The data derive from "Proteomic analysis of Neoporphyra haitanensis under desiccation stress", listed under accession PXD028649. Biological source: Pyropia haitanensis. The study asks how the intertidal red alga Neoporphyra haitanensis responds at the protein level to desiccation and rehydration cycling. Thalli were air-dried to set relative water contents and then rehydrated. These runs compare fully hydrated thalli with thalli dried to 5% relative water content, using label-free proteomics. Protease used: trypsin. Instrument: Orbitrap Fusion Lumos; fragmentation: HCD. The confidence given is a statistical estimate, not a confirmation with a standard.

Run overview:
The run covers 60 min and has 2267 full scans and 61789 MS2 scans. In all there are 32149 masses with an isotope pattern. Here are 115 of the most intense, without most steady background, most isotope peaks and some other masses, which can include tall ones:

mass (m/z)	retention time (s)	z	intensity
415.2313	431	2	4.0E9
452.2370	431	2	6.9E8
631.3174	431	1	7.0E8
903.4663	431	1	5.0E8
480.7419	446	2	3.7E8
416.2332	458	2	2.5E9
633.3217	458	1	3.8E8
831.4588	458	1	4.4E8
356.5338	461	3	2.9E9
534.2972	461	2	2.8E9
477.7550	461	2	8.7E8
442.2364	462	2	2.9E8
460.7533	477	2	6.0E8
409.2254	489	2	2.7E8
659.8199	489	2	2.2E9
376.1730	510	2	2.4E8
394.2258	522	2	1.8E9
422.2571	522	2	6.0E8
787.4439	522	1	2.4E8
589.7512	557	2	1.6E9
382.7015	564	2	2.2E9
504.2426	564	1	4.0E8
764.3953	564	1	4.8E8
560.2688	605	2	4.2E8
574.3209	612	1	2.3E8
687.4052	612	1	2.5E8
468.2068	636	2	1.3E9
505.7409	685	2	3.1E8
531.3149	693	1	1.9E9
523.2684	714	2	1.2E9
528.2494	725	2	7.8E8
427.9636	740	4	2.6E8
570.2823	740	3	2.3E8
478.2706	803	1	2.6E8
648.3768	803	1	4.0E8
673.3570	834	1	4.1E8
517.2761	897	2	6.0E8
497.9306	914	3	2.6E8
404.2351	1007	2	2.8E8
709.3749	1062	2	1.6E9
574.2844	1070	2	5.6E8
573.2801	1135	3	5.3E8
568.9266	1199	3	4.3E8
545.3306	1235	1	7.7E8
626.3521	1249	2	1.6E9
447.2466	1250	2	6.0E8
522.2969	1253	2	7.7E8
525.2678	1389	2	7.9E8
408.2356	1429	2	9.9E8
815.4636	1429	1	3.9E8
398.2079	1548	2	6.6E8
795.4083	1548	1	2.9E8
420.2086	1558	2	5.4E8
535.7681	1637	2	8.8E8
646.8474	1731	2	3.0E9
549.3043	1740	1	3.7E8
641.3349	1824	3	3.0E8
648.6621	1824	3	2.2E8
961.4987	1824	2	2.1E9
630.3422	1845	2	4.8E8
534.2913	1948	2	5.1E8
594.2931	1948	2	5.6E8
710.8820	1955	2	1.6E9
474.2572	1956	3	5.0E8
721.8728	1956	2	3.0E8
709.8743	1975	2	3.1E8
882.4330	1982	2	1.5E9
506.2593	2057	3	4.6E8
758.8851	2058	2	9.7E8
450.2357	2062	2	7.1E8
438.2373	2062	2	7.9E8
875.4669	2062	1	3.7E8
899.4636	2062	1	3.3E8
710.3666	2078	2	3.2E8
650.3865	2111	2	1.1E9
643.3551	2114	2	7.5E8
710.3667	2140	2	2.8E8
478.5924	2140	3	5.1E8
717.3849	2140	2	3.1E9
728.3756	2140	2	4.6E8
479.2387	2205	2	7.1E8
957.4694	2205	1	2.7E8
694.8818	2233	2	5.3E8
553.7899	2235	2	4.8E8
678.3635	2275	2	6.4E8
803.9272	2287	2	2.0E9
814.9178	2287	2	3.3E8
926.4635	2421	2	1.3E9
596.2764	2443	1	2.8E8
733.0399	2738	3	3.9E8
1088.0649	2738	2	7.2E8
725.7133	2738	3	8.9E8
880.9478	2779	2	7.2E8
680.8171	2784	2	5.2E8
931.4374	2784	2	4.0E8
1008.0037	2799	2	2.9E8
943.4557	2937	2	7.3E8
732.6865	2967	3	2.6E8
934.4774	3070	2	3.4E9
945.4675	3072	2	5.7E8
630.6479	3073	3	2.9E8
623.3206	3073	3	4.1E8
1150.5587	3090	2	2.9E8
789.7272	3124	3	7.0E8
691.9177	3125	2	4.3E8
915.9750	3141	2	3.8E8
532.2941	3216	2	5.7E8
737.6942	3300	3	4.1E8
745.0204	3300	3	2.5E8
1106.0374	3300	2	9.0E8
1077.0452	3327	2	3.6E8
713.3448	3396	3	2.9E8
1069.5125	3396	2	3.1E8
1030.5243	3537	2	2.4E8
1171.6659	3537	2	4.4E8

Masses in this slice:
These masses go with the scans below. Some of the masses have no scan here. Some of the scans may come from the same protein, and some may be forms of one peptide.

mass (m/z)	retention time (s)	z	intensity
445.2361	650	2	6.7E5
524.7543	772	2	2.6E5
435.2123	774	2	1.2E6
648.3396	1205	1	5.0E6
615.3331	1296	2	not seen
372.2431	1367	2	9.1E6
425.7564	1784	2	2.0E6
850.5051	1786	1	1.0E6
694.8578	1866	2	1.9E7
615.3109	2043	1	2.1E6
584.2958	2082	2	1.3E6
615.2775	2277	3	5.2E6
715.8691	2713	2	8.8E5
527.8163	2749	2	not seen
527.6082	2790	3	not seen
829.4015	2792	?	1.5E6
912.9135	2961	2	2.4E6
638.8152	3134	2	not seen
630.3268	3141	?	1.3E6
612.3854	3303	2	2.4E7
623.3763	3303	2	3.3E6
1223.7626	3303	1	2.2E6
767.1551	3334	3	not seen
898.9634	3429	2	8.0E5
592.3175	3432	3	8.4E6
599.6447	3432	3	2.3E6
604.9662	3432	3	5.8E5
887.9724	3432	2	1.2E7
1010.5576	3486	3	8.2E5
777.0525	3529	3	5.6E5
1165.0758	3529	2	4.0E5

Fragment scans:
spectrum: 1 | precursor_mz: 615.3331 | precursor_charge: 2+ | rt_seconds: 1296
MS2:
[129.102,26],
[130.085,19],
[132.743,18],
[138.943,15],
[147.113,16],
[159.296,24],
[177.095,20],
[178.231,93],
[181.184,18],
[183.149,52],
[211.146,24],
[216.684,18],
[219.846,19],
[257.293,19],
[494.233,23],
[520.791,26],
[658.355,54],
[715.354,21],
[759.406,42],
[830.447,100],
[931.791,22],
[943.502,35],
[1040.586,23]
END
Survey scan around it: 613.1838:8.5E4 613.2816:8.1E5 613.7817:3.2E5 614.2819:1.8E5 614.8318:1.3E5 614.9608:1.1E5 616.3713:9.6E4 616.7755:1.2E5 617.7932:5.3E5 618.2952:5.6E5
Peak labels:
  658.355 y6
  759.406 y7
  830.447 y8
  943.502 y9
  1040.586 y10
  520.791 y10^2
Best candidate: STPIATPEGSLR picked at isotope +1
Probability: 90%
Not ruled out: nothing close

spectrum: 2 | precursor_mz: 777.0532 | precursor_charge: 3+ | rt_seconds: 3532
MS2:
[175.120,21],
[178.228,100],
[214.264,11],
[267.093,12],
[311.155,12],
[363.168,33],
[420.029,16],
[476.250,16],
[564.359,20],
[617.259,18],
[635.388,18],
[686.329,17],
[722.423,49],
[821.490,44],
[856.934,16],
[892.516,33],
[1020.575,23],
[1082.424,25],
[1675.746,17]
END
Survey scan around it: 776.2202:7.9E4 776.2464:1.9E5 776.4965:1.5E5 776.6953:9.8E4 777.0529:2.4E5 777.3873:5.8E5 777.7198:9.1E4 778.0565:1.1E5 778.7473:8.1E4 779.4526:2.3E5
Peak labels:
  175.120 y1
  564.359 y4
  635.388 y5
  722.423 y6
  821.490 y7
  892.516 y8
  1020.575 y9
  363.168 b3
  476.250 b4
Best candidate: SFQLIEMEDSEQAVSALYLR
Probability: 90%
Not ruled out: nothing close

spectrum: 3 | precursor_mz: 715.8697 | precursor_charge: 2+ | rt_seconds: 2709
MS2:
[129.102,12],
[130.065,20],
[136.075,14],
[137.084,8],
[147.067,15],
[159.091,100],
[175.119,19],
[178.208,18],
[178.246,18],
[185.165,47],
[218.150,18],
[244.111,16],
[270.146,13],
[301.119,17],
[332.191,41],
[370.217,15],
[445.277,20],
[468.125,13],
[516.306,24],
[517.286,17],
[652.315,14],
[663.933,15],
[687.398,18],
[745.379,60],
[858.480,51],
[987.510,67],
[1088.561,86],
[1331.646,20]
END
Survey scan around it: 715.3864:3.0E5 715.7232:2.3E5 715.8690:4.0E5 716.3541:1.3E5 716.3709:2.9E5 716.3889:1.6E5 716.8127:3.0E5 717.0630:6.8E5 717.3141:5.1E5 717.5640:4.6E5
Peak labels:
  218.150 y2
  332.191 y3
  445.277 y4
  516.306 y5
  745.379 y7
  858.480 y8
  987.510 y9
  1088.561 y10
  1331.646 y12
  129.102 a2
  159.091 immonium W
Best candidate: VGWTELNN(deam)ALNAK
Probability: 60%
Not ruled out: VGWTELN(deam)NALNAK (35%)
The site of the modification is ambiguous.

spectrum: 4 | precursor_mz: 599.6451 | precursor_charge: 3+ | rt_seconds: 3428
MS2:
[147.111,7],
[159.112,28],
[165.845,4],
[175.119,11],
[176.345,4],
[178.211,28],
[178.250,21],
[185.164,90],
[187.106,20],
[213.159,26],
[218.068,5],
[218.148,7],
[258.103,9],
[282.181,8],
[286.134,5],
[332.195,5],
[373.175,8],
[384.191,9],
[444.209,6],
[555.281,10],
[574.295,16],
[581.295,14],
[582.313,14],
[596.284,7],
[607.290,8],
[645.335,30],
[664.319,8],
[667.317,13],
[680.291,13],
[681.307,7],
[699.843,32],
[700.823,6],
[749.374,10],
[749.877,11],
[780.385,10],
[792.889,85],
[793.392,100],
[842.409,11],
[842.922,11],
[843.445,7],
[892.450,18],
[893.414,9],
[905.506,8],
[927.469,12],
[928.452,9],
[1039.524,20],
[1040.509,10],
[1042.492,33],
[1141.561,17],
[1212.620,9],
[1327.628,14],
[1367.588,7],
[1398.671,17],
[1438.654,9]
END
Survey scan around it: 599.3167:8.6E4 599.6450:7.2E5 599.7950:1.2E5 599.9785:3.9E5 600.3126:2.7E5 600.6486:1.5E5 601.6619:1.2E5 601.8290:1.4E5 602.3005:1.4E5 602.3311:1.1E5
Peak labels:
  147.111 y1
  218.148 y2
  332.195 y3
  574.295 y6
  645.335 y7
  1042.492 y10
  1141.561 y11
  1212.620 y12
  1327.628 y13
  664.319 y13^2
  1398.671 y14
  699.843 y14^2
  749.374 y15^2
  792.889 y16^2
  842.409 y17^2
  213.159 b2
  892.450 b9
  1039.524 b10
  282.181 b3-H2O
  185.164 a2
  373.175 internal SVAD
  749.877 y15^2 13C
  793.392 y16^2 13C
Best candidate: IVSVADAVDFIAGNANAK plus a sodium ion in place of a proton (+21.982 Da), site not determined
Probability: 90%
Not ruled out: nothing close

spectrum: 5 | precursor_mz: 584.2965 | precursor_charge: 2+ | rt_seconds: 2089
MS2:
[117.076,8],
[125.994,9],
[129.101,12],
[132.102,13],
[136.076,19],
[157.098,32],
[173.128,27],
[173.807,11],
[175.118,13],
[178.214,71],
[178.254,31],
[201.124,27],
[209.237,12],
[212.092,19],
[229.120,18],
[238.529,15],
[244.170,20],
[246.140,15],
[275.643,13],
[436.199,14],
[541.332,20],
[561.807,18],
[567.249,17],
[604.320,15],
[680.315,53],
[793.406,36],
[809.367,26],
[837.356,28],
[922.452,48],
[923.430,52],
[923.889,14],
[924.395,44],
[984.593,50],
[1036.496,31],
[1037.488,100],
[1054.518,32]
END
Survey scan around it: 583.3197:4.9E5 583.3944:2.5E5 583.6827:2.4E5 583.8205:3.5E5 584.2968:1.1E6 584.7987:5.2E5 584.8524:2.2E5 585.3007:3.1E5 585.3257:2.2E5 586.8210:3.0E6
Peak labels: none made
Best candidate: none found

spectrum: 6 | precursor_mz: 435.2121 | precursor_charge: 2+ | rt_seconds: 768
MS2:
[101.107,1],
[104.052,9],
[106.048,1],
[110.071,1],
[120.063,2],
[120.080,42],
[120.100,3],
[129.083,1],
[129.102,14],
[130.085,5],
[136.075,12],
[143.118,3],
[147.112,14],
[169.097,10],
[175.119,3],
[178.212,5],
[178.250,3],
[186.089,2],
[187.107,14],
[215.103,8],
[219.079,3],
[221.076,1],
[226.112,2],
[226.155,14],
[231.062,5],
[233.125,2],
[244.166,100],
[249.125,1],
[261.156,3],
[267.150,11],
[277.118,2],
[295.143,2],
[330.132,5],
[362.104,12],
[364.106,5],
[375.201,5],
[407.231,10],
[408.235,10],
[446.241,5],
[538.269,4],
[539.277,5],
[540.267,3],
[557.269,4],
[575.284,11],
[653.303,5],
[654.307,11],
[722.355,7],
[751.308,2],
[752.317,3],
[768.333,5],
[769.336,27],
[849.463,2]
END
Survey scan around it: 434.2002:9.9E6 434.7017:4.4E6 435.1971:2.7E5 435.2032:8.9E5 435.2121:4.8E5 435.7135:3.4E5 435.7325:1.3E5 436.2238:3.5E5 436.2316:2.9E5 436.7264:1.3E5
Peak labels:
  147.112 y1
  261.156 y2
  375.201 y3
  446.241 y4
  575.284 y5
  722.355 y6
  295.143 b2
  129.102 y1-H2O
  130.085 y1-NH3
  557.269 y5-H2O
  267.150 a2
  101.107 immonium K
  120.080 immonium F
Best candidate: FFEANNK
Probability: 99%
Not ruled out: nothing close

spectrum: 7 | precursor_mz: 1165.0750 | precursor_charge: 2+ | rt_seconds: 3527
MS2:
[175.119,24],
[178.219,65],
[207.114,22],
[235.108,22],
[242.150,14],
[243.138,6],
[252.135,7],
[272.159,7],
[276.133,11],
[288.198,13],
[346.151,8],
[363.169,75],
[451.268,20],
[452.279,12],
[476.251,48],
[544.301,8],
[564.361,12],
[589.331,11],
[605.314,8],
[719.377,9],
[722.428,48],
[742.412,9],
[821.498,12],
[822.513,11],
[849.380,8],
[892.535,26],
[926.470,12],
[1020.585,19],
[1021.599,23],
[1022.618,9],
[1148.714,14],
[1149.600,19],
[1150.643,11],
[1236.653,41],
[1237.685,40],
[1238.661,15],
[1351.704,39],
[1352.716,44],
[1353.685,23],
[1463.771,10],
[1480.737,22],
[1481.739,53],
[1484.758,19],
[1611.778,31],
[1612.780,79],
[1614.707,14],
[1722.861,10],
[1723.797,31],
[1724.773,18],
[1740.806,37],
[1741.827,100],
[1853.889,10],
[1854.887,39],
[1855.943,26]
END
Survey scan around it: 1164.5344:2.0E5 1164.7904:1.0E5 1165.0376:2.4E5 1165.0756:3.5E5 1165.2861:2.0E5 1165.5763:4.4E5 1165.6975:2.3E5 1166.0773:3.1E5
The same neutral mass as scan 2, in a different charge state and at about the same time. The peaks in common include scan 2's b3, b4, y1, y4, y6, y7, y8 and y9.
Peak labels:
  175.119 y1
  288.198 y2
  451.268 y3
  564.361 y4
  722.428 y6
  821.498 y7
  892.535 y8
  1020.585 y9
  1236.653 y11
  1351.704 y12
  1480.737 y13
  1611.778 y14
  1740.806 y15
  1853.889 y16
  235.108 b2
  363.169 b3
  476.251 b4
  589.331 b5
  1723.797 y15-NH3
  207.114 a2
  242.150 internal QL
  272.159 internal SAL
  276.133 internal FQ
  1352.716 y12 13C
Best candidate: SFQLIEMEDSEQAVSALYLR
Probability: 99%
Not ruled out: nothing close

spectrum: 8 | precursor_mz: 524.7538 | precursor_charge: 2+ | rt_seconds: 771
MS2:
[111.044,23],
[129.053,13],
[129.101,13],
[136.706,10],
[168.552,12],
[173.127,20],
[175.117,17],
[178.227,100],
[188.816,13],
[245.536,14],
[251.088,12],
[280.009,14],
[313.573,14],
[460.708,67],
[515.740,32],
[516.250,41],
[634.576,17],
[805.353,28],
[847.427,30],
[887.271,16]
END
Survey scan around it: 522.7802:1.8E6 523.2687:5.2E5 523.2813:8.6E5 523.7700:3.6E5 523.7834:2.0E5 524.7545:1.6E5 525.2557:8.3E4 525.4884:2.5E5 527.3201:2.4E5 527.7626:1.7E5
Peak labels: none made
Best candidate: not identified

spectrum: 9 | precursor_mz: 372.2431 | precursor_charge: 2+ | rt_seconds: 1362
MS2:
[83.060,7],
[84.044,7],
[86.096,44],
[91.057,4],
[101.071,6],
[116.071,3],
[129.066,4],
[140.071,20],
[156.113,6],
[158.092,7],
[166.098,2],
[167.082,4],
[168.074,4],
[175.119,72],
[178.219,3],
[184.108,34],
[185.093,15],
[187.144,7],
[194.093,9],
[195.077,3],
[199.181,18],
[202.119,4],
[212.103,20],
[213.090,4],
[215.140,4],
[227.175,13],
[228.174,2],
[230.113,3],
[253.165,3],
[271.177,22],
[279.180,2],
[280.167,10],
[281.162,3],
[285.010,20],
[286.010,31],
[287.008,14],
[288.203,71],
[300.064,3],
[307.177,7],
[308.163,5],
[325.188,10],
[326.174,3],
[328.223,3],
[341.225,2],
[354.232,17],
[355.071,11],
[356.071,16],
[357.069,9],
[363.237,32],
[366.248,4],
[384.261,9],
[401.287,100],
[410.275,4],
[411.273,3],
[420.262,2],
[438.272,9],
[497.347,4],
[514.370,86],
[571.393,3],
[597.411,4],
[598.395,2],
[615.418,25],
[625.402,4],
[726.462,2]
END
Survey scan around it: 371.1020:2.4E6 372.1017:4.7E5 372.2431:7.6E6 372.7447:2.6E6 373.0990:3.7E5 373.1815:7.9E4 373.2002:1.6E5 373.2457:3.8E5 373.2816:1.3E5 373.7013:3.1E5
Peak labels:
  175.119 y1
  288.203 y2
  401.287 y3
  514.370 y4
  230.113 b3
  158.092 y1-NH3
  271.177 y2-NH3
  384.261 y3-NH3
  497.347 y4-NH3
  212.103 b3-H2O
  325.188 b4-H2O
  438.272 b5-H2O
  202.119 a3
  363.237 prec-H2O^2
  199.181 internal LL-CO
  227.175 internal LL
  86.096 immonium L/I
Best candidate: SAALLLR
Probability: 40%
Not ruled out: anything else (60%)

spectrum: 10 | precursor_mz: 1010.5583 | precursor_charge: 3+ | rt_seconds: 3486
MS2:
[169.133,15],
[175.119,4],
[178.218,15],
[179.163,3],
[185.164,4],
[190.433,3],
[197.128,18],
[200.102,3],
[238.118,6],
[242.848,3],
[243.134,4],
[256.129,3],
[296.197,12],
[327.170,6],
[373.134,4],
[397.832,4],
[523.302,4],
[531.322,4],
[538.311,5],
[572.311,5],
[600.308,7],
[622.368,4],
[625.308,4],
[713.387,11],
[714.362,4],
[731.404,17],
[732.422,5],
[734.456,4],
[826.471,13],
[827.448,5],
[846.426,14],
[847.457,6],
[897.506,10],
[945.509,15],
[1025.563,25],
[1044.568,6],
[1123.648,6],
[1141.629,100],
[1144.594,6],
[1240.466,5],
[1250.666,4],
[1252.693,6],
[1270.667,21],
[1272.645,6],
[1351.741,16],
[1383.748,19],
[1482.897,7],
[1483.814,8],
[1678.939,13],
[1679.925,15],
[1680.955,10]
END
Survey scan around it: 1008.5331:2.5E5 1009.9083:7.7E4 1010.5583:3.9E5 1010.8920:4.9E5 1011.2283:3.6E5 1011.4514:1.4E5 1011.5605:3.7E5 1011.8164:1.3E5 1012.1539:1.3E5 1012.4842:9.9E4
Peak labels:
  175.119 y1
  531.322 y5
  731.404 y7
  846.426 y8
  945.509 y9
  1044.568 y10
  1141.629 y11
  1270.667 y12
  1383.748 y13
  1678.939 y16
  600.308 b6
  713.387 b7
  826.471 b8
  897.506 b9
  1025.563 b10
  1351.741 b14
  169.133 internal PV-CO
  197.128 internal PV
  200.102 internal AQ
  238.118 internal PSA-H2O
  243.134 internal LE
  256.129 internal PSA
  296.197 internal PVV
  327.170 internal PSAA
  373.134 internal DDAA
Best candidate: KDDAAVLLAQPSAAPVVLEPVVDAETAALR
Probability: 99%
Not ruled out: nothing close

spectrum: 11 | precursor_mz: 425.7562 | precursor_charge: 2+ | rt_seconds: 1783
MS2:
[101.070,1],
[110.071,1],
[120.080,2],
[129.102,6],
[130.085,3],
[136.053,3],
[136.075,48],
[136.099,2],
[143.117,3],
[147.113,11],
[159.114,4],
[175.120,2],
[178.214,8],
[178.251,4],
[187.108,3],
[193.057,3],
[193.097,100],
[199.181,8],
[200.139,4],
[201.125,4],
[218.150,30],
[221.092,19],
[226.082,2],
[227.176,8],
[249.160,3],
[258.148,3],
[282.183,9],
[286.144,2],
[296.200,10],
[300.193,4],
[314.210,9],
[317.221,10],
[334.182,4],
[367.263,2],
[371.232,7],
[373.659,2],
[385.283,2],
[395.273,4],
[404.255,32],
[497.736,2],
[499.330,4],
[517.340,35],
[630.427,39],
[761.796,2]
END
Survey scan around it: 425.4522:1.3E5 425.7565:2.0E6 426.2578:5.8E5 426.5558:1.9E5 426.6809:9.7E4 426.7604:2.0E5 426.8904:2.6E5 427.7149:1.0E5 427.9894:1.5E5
Peak labels:
  147.113 y1
  218.150 y2
  317.221 y3
  404.255 y4
  517.340 y5
  630.427 y6
  221.092 b2
  334.182 b3
  129.102 y1-H2O
  130.085 y1-NH3
  200.139 y2-H2O
  201.125 y2-NH3
  300.193 y3-NH3
  499.330 y5-H2O
  193.097 a2
  159.114 internal SV-CO
  187.108 internal SV
  199.181 internal LL-CO
  227.176 internal LL
  258.148 internal SVA
  296.200 internal LLS-H2O
  314.210 internal LLS
  371.232 internal LSVA
  136.075 immonium Y
Best candidate: GYLLSVAK
Probability: 99%
Not ruled out: nothing close

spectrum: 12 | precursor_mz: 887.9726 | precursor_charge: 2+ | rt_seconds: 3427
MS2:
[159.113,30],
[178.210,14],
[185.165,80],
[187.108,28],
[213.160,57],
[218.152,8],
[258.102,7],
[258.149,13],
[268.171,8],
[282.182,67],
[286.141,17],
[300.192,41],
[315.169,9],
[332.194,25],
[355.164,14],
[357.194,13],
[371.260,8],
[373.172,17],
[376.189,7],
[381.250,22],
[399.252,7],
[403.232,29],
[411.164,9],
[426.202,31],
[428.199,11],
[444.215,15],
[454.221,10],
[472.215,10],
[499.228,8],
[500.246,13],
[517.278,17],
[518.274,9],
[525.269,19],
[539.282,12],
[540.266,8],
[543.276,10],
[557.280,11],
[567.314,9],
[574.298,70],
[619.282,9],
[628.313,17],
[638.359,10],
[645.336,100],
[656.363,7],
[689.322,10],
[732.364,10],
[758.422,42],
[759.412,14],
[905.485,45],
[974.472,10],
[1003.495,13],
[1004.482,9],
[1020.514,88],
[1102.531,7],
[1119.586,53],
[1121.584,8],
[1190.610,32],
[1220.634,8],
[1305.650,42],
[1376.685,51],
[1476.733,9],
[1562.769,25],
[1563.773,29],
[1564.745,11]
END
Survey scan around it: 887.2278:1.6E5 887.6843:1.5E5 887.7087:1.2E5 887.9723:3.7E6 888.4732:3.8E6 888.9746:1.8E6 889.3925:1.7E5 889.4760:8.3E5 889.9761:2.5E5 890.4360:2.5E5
Relative to scan 4, this peptide measures about 21.98 Da lighter. Shared peaks include that scan's b2, y2, y3, y6 and y7. Shifted by that mass: that scan's y10 to 1020.514, y11 to 1119.586, y12 to 1190.610, y13 to 1305.650, y14 to 1376.685.
Peak labels:
  218.152 y2
  332.194 y3
  403.232 y4
  517.278 y5
  574.298 y6
  645.336 y7
  758.422 y8
  905.485 y9
  1020.514 y10
  1119.586 y11
  1190.610 y12
  1305.650 y13
  1376.685 y14
  1562.769 y16
  213.160 b2
  300.192 b3
  656.363 b7
  315.169 y3-NH3
  500.246 y5-NH3
  628.313 y7-NH3
  1003.495 y10-NH3
  282.182 b3-H2O
  381.250 b4-H2O
  567.314 b6-H2O
  638.359 b7-H2O
  185.165 a2
  159.113 internal VS-CO
  187.108 internal VS
  286.141 internal VAD
  373.172 internal SVAD
  376.189 internal DFI
  1563.773 y16 13C
Best candidate: IVSVADAVDFIAGNANAK
Probability: 99%
Not ruled out: nothing close

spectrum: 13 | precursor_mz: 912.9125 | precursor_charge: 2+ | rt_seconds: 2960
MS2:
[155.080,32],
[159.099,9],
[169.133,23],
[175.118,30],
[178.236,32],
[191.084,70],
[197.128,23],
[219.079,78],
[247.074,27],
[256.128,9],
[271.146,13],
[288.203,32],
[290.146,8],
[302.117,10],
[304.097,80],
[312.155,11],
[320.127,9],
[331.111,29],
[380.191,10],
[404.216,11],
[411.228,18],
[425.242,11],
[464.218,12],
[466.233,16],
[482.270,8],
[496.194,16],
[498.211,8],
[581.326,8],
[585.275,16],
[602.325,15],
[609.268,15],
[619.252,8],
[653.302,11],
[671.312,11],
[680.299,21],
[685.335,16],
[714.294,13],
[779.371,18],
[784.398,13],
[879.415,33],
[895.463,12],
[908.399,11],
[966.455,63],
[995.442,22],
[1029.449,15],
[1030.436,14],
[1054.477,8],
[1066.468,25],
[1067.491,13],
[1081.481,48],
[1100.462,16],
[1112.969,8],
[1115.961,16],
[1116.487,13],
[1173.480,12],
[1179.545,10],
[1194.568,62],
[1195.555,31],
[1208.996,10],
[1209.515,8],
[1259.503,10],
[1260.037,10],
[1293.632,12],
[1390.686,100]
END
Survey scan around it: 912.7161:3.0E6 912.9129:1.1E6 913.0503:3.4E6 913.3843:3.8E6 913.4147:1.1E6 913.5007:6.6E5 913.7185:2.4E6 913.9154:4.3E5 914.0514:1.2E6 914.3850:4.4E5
Peak labels:
  175.118 y1
  288.203 y2
  879.415 y7
  966.455 y8
  1081.481 y9
  1194.568 y10
  1293.632 y11
  1390.686 y12
  247.074 b2
  304.097 b3
  219.079 a2
  169.133 internal PV-CO
  197.128 internal PV
  425.242 internal PVLD
Best candidate: DMGMPVLDSPEYSDLR
Probability: 99%
Not ruled out: nothing close

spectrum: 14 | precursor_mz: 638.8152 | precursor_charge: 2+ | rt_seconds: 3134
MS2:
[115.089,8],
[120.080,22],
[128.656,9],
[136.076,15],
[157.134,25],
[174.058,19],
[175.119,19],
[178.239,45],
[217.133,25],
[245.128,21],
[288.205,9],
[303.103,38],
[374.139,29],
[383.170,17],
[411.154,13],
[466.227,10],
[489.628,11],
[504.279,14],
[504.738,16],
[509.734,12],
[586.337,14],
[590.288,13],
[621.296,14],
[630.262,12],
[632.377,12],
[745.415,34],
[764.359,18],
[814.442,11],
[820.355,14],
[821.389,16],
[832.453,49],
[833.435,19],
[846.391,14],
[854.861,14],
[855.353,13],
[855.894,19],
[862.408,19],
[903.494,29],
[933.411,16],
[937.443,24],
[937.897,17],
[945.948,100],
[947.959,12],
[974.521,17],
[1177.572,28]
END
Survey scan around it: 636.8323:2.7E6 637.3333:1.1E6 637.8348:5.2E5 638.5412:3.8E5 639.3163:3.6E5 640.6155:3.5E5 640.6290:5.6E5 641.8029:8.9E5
Peak labels:
  175.119 y1
  288.205 y2
  504.279 y4
  745.415 y7
  832.453 y8
  903.494 y9
  974.521 y10
  174.058 b1
  303.103 b2
  374.139 b3
  814.442 y8-H2O
Best candidate: (ac)-MEAASGALSELR
Probability: 99%
Not ruled out: nothing close

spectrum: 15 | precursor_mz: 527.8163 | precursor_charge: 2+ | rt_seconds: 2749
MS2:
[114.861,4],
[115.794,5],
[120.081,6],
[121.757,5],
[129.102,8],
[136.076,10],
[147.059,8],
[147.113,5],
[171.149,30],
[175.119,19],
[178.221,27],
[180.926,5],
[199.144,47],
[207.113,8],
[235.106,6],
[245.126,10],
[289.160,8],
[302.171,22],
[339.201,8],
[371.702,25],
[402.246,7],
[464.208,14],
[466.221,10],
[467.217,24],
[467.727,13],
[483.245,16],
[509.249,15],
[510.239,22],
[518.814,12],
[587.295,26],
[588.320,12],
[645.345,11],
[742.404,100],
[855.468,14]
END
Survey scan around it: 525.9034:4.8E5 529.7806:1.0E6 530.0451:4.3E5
Peak labels:
  175.119 y1
  289.160 y3
  402.246 y4
  588.320 y5
  645.345 y6
  742.404 y7
  371.702 y7^2
  199.144 b2
  171.149 a2
Best candidate: VVIPGWIGGR picked at isotope +1
Probability: 99%
Not ruled out: nothing close

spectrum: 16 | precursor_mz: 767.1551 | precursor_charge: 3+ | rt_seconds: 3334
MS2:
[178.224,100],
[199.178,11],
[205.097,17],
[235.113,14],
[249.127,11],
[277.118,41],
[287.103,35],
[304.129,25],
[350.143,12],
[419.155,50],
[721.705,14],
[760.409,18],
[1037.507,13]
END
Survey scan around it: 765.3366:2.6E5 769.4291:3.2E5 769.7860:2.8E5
Peak labels: none made
Best candidate: not identified

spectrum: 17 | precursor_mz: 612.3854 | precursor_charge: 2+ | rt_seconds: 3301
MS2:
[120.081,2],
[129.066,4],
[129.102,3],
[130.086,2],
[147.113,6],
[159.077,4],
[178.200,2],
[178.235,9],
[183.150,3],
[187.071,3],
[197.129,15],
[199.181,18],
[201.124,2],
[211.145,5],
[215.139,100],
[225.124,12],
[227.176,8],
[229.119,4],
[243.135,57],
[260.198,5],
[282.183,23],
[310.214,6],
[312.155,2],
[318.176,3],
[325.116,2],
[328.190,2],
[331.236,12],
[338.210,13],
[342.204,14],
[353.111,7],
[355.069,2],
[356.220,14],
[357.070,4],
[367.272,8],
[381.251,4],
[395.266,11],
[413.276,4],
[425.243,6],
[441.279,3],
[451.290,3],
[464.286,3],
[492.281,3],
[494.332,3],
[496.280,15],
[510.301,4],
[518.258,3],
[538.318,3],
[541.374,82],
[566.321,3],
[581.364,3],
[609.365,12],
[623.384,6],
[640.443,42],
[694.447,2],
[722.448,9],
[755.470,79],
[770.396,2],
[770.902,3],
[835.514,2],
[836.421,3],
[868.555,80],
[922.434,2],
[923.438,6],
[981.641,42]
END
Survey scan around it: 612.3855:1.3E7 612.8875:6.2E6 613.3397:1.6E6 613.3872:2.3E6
Peak labels:
  147.113 y1
  260.198 y2
  331.236 y3
  541.374 y5
  640.443 y6
  755.470 y7
  868.555 y8
  981.641 y9
  243.135 b2
  356.220 b3
  129.102 y1-H2O
  130.086 y1-NH3
  225.124 b2-H2O
  338.210 b3-H2O
  451.290 b4-H2O
  566.321 b5-H2O
  215.139 a2
  183.150 internal PL-CO
  197.129 internal VP
  199.181 internal II-CO
  201.124 internal LD-CO
  211.145 internal PL
  227.176 internal II
  229.119 internal LD
  282.183 internal PLA
  310.214 internal VPL
  312.155 internal DVP
  328.190 internal LDV
  342.204 internal ILD
  381.251 internal VPLA
  395.266 internal PLAI
  425.243 internal LDVP
Best candidate: EIILDVPLAIK
Probability: 99%
Not ruled out: nothing close

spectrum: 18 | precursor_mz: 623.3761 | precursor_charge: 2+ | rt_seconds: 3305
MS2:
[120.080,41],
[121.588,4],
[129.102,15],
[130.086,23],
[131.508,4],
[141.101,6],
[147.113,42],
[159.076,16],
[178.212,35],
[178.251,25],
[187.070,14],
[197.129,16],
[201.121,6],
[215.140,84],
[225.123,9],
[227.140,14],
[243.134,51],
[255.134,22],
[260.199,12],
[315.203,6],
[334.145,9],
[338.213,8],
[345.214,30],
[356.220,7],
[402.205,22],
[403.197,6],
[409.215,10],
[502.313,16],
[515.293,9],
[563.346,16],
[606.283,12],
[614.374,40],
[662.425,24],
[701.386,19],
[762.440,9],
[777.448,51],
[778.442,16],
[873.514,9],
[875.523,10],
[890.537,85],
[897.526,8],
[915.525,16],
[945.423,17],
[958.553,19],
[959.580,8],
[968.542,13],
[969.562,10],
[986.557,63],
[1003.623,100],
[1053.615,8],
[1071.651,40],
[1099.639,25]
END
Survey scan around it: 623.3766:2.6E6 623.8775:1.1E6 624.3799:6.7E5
Peak labels: none made
Best candidate: not identified

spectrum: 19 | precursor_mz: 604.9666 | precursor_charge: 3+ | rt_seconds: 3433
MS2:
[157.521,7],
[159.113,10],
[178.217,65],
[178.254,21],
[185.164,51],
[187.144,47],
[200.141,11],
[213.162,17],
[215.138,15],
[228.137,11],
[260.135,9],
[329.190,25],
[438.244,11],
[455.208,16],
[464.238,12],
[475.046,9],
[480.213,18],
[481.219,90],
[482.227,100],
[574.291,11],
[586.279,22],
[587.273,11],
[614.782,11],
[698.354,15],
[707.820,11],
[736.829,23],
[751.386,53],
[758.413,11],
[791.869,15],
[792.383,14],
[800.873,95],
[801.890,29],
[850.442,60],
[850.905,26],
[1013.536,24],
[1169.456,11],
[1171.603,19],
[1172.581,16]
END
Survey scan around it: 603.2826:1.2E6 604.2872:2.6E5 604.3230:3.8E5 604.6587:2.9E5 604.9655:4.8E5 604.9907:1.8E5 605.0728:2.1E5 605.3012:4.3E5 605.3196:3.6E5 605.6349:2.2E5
Peak labels:
  574.291 y6
  758.413 y8
  614.782 y12^2
  707.820 y14^2
  800.873 y16^2
  213.162 b2
  200.141 y2-H2O
  791.869 y16-H2O^2
  185.164 a2
Best candidate: IVSVADAVDFIAGNANAK plus a calcium ion in place of two protons (+37.947 Da), site not determined
Probability: 25%
Not ruled out: anything else (75%)

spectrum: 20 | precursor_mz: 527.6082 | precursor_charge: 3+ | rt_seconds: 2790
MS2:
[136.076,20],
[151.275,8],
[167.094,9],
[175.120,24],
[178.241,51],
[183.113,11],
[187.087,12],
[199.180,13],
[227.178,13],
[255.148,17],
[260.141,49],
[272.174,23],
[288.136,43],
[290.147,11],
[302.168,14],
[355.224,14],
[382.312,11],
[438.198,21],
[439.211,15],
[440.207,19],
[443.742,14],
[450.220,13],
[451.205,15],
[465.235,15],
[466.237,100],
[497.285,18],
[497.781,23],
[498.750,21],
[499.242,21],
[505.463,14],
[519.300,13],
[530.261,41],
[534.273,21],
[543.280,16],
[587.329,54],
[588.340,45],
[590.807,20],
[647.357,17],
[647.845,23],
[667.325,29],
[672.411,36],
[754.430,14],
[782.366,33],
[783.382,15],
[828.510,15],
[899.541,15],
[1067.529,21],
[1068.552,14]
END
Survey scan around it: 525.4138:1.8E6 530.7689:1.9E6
Peak labels:
  175.120 y1
  530.261 y4
  667.325 y5
  498.750 y8^2
  1067.529 y9
  534.273 y9^2
  590.807 y10^2
  647.357 y11^2
  288.136 b2
  439.211 y7-H2O^2
  260.141 a2
Best candidate: TWLLATLDHPEER
Probability: 95%
Not ruled out: nothing close

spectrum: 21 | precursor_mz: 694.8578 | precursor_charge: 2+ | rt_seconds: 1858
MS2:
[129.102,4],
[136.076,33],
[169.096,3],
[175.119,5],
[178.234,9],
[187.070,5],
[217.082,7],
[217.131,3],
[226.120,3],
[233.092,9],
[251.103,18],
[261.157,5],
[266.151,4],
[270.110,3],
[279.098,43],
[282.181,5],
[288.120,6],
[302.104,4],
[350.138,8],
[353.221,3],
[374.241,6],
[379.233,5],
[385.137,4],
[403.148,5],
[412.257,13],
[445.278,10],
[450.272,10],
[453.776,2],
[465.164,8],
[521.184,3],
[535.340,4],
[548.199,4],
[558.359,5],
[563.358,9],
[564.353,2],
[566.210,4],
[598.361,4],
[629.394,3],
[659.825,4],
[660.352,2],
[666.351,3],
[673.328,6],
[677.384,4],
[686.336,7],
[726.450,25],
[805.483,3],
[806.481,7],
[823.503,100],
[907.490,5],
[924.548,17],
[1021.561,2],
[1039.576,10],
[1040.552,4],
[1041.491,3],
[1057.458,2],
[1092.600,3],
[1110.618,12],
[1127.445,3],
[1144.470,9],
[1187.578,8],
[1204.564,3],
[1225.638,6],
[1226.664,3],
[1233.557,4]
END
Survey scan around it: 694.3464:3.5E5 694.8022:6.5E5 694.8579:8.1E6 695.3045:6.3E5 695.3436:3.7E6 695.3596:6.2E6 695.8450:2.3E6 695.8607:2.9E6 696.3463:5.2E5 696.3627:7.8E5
Peak labels:
  261.157 y2
  374.241 y3
  445.278 y4
  558.359 y5
  629.394 y6
  726.450 y7
  823.503 y8
  412.257 y8^2
  924.548 y9
  1039.576 y10
  1110.618 y11
  1225.638 y12
  279.098 b2
  350.138 b3
  465.164 b4
  566.210 b5
  129.102 y1-H2O
  806.481 y8-NH3
  453.776 y9-H2O^2
  1021.561 y10-H2O
  1092.600 y11-H2O
  548.199 b5-H2O
  251.103 a2
  686.336 prec-NH3^2
  169.096 internal PA
  187.070 internal DA
  217.082 internal DT
  266.151 internal PPA
  270.110 internal ADT-H2O
  282.181 internal PAL
  288.120 internal ADT
  353.221 internal PALA
  379.233 internal PPAL
  403.148 internal DADT
  450.272 internal PPALA
  563.358 internal PPALAL
  136.076 immonium Y
Best candidate: YDADTPPALALNK
Probability: 99%
Not ruled out: nothing close

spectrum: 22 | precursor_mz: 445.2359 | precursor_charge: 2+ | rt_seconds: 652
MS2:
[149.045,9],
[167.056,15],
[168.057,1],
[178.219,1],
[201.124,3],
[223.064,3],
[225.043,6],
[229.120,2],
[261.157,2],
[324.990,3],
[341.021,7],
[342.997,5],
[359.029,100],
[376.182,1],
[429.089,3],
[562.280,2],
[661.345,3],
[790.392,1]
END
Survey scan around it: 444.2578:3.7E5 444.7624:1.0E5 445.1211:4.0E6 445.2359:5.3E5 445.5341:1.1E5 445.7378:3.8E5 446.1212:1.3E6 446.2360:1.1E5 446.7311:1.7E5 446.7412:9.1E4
Peak labels:
  261.157 y3
  376.182 y4
  562.280 y6
  661.345 y7
  790.392 y8
  229.120 b2
  201.124 a2
Best candidate: VEVSVDGGK
Probability: 90%
Not ruled out: nothing close

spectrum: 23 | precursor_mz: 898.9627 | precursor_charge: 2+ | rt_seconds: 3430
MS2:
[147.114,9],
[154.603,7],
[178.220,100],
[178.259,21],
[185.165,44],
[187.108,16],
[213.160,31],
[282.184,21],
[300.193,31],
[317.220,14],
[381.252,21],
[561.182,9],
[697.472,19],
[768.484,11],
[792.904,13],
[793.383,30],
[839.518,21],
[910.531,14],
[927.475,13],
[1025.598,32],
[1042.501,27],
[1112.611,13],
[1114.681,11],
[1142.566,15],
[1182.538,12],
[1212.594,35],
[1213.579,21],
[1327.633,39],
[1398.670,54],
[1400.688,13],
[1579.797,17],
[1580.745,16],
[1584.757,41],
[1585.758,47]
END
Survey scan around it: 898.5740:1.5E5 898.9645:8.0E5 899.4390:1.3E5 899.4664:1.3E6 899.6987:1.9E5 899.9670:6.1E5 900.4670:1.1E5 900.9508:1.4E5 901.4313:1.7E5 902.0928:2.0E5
Peak labels:
  147.114 y1
  1042.501 y10
  1212.594 y12
  1327.633 y13
  1398.670 y14
  1584.757 y16
  213.160 b2
  300.193 b3
  1579.797 b16
  282.184 b3-H2O
  381.252 b4-H2O
  185.165 a2
  187.108 internal VS
  1585.758 y16 13C
Best candidate: IVSVADAVDFIAGNANAK with a sodium ion in place of a proton (+21.982 Da) (unlocalised)
Probability: 40%
Not ruled out: anything else (60%)

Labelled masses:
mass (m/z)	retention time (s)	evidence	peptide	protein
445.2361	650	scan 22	VEVSVDGGK	Uncharacterized protein (A0ACC3BRX7)
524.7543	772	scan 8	unknown	-
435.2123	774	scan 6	FFEANNK	Uncharacterized protein (A0ACC3BKL2)
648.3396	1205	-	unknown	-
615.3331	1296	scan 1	STPIATPEGSLR picked at isotope +1	Uncharacterized protein (A0ACC3BRX7)
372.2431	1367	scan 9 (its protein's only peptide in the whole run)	SAALLLR (only a guess)	Uncharacterized protein (A0ACC3BM64), if the peptide is right (rests on one peptide)
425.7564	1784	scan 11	GYLLSVAK	psaF
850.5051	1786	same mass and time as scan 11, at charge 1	GYLLSVAK	psaF
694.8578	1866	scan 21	YDADTPPALALNK	psaF
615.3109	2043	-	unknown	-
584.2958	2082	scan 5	unknown	-
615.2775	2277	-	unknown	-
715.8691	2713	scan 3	VGWTELNN(deam)ALNAK (site uncertain)	Uncharacterized protein (A0ACC3BRX7)
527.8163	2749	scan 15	VVIPGWIGGR picked at isotope +1	Uncharacterized protein (A0ACC3BRX7)
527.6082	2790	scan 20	TWLLATLDHPEER	Uncharacterized protein (A0ACC3BRX7)
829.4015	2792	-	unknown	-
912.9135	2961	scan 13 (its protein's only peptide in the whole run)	DMGMPVLDSPEYSDLR	Uncharacterized protein (A0ACC3CHP8) (rests on one peptide)
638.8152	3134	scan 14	(ac)-MEAASGALSELR	Uncharacterized protein (A0ACC3BRX7)
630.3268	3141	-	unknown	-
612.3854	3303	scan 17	EIILDVPLAIK	psaF
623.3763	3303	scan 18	unknown	-
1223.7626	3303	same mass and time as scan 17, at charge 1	EIILDVPLAIK	psaF
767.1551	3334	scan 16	unknown	-
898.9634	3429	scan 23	IVSVADAVDFIAGNANAK with a sodium ion in place of a proton (+21.982 Da) (unlocalised) (only a guess)	Uncharacterized protein (A0ACC3C8I0), if the peptide is right
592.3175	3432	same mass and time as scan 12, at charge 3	IVSVADAVDFIAGNANAK	Uncharacterized protein (A0ACC3C8I0)
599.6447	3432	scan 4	IVSVADAVDFIAGNANAK plus a sodium ion in place of a proton (+21.982 Da), site not determined	Uncharacterized protein (A0ACC3C8I0)
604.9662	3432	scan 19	IVSVADAVDFIAGNANAK and a calcium ion in place of two protons (+37.947 Da), position not fixed by the fragments (only a guess)	Uncharacterized protein (A0ACC3C8I0), if the peptide is right
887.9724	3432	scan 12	IVSVADAVDFIAGNANAK	Uncharacterized protein (A0ACC3C8I0)
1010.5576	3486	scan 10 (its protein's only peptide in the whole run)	KDDAAVLLAQPSAAPVVLEPVVDAETAALR	Uncharacterized protein (A0ACC3C9A6) (rests on one peptide)
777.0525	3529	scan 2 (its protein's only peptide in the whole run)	SFQLIEMEDSEQAVSALYLR	Uncharacterized protein (A0ACC3BQS2) (rests on one peptide)
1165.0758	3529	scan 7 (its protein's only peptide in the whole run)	SFQLIEMEDSEQAVSALYLR	Uncharacterized protein (A0ACC3BQS2) (rests on one peptide)

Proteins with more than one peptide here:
- Scans 1, 3, 14, 15, 20 and 22: 6 peptides of Uncharacterized protein (I4F81_003302, A0ACC3BRX7, Pyropia yezoensis). These scans cover residues 1-12, 33-44, 94-106, 321-330 and 422-443 of its 956 residues.
- Scans 11, 17 and 21: 3 peptides of Photosystem I reaction center subunit III (psaF, Q1XDU4, Pyropia yezoensis). These scans cover residues 52-64, 123-130 and 138-148 of its 181 residues.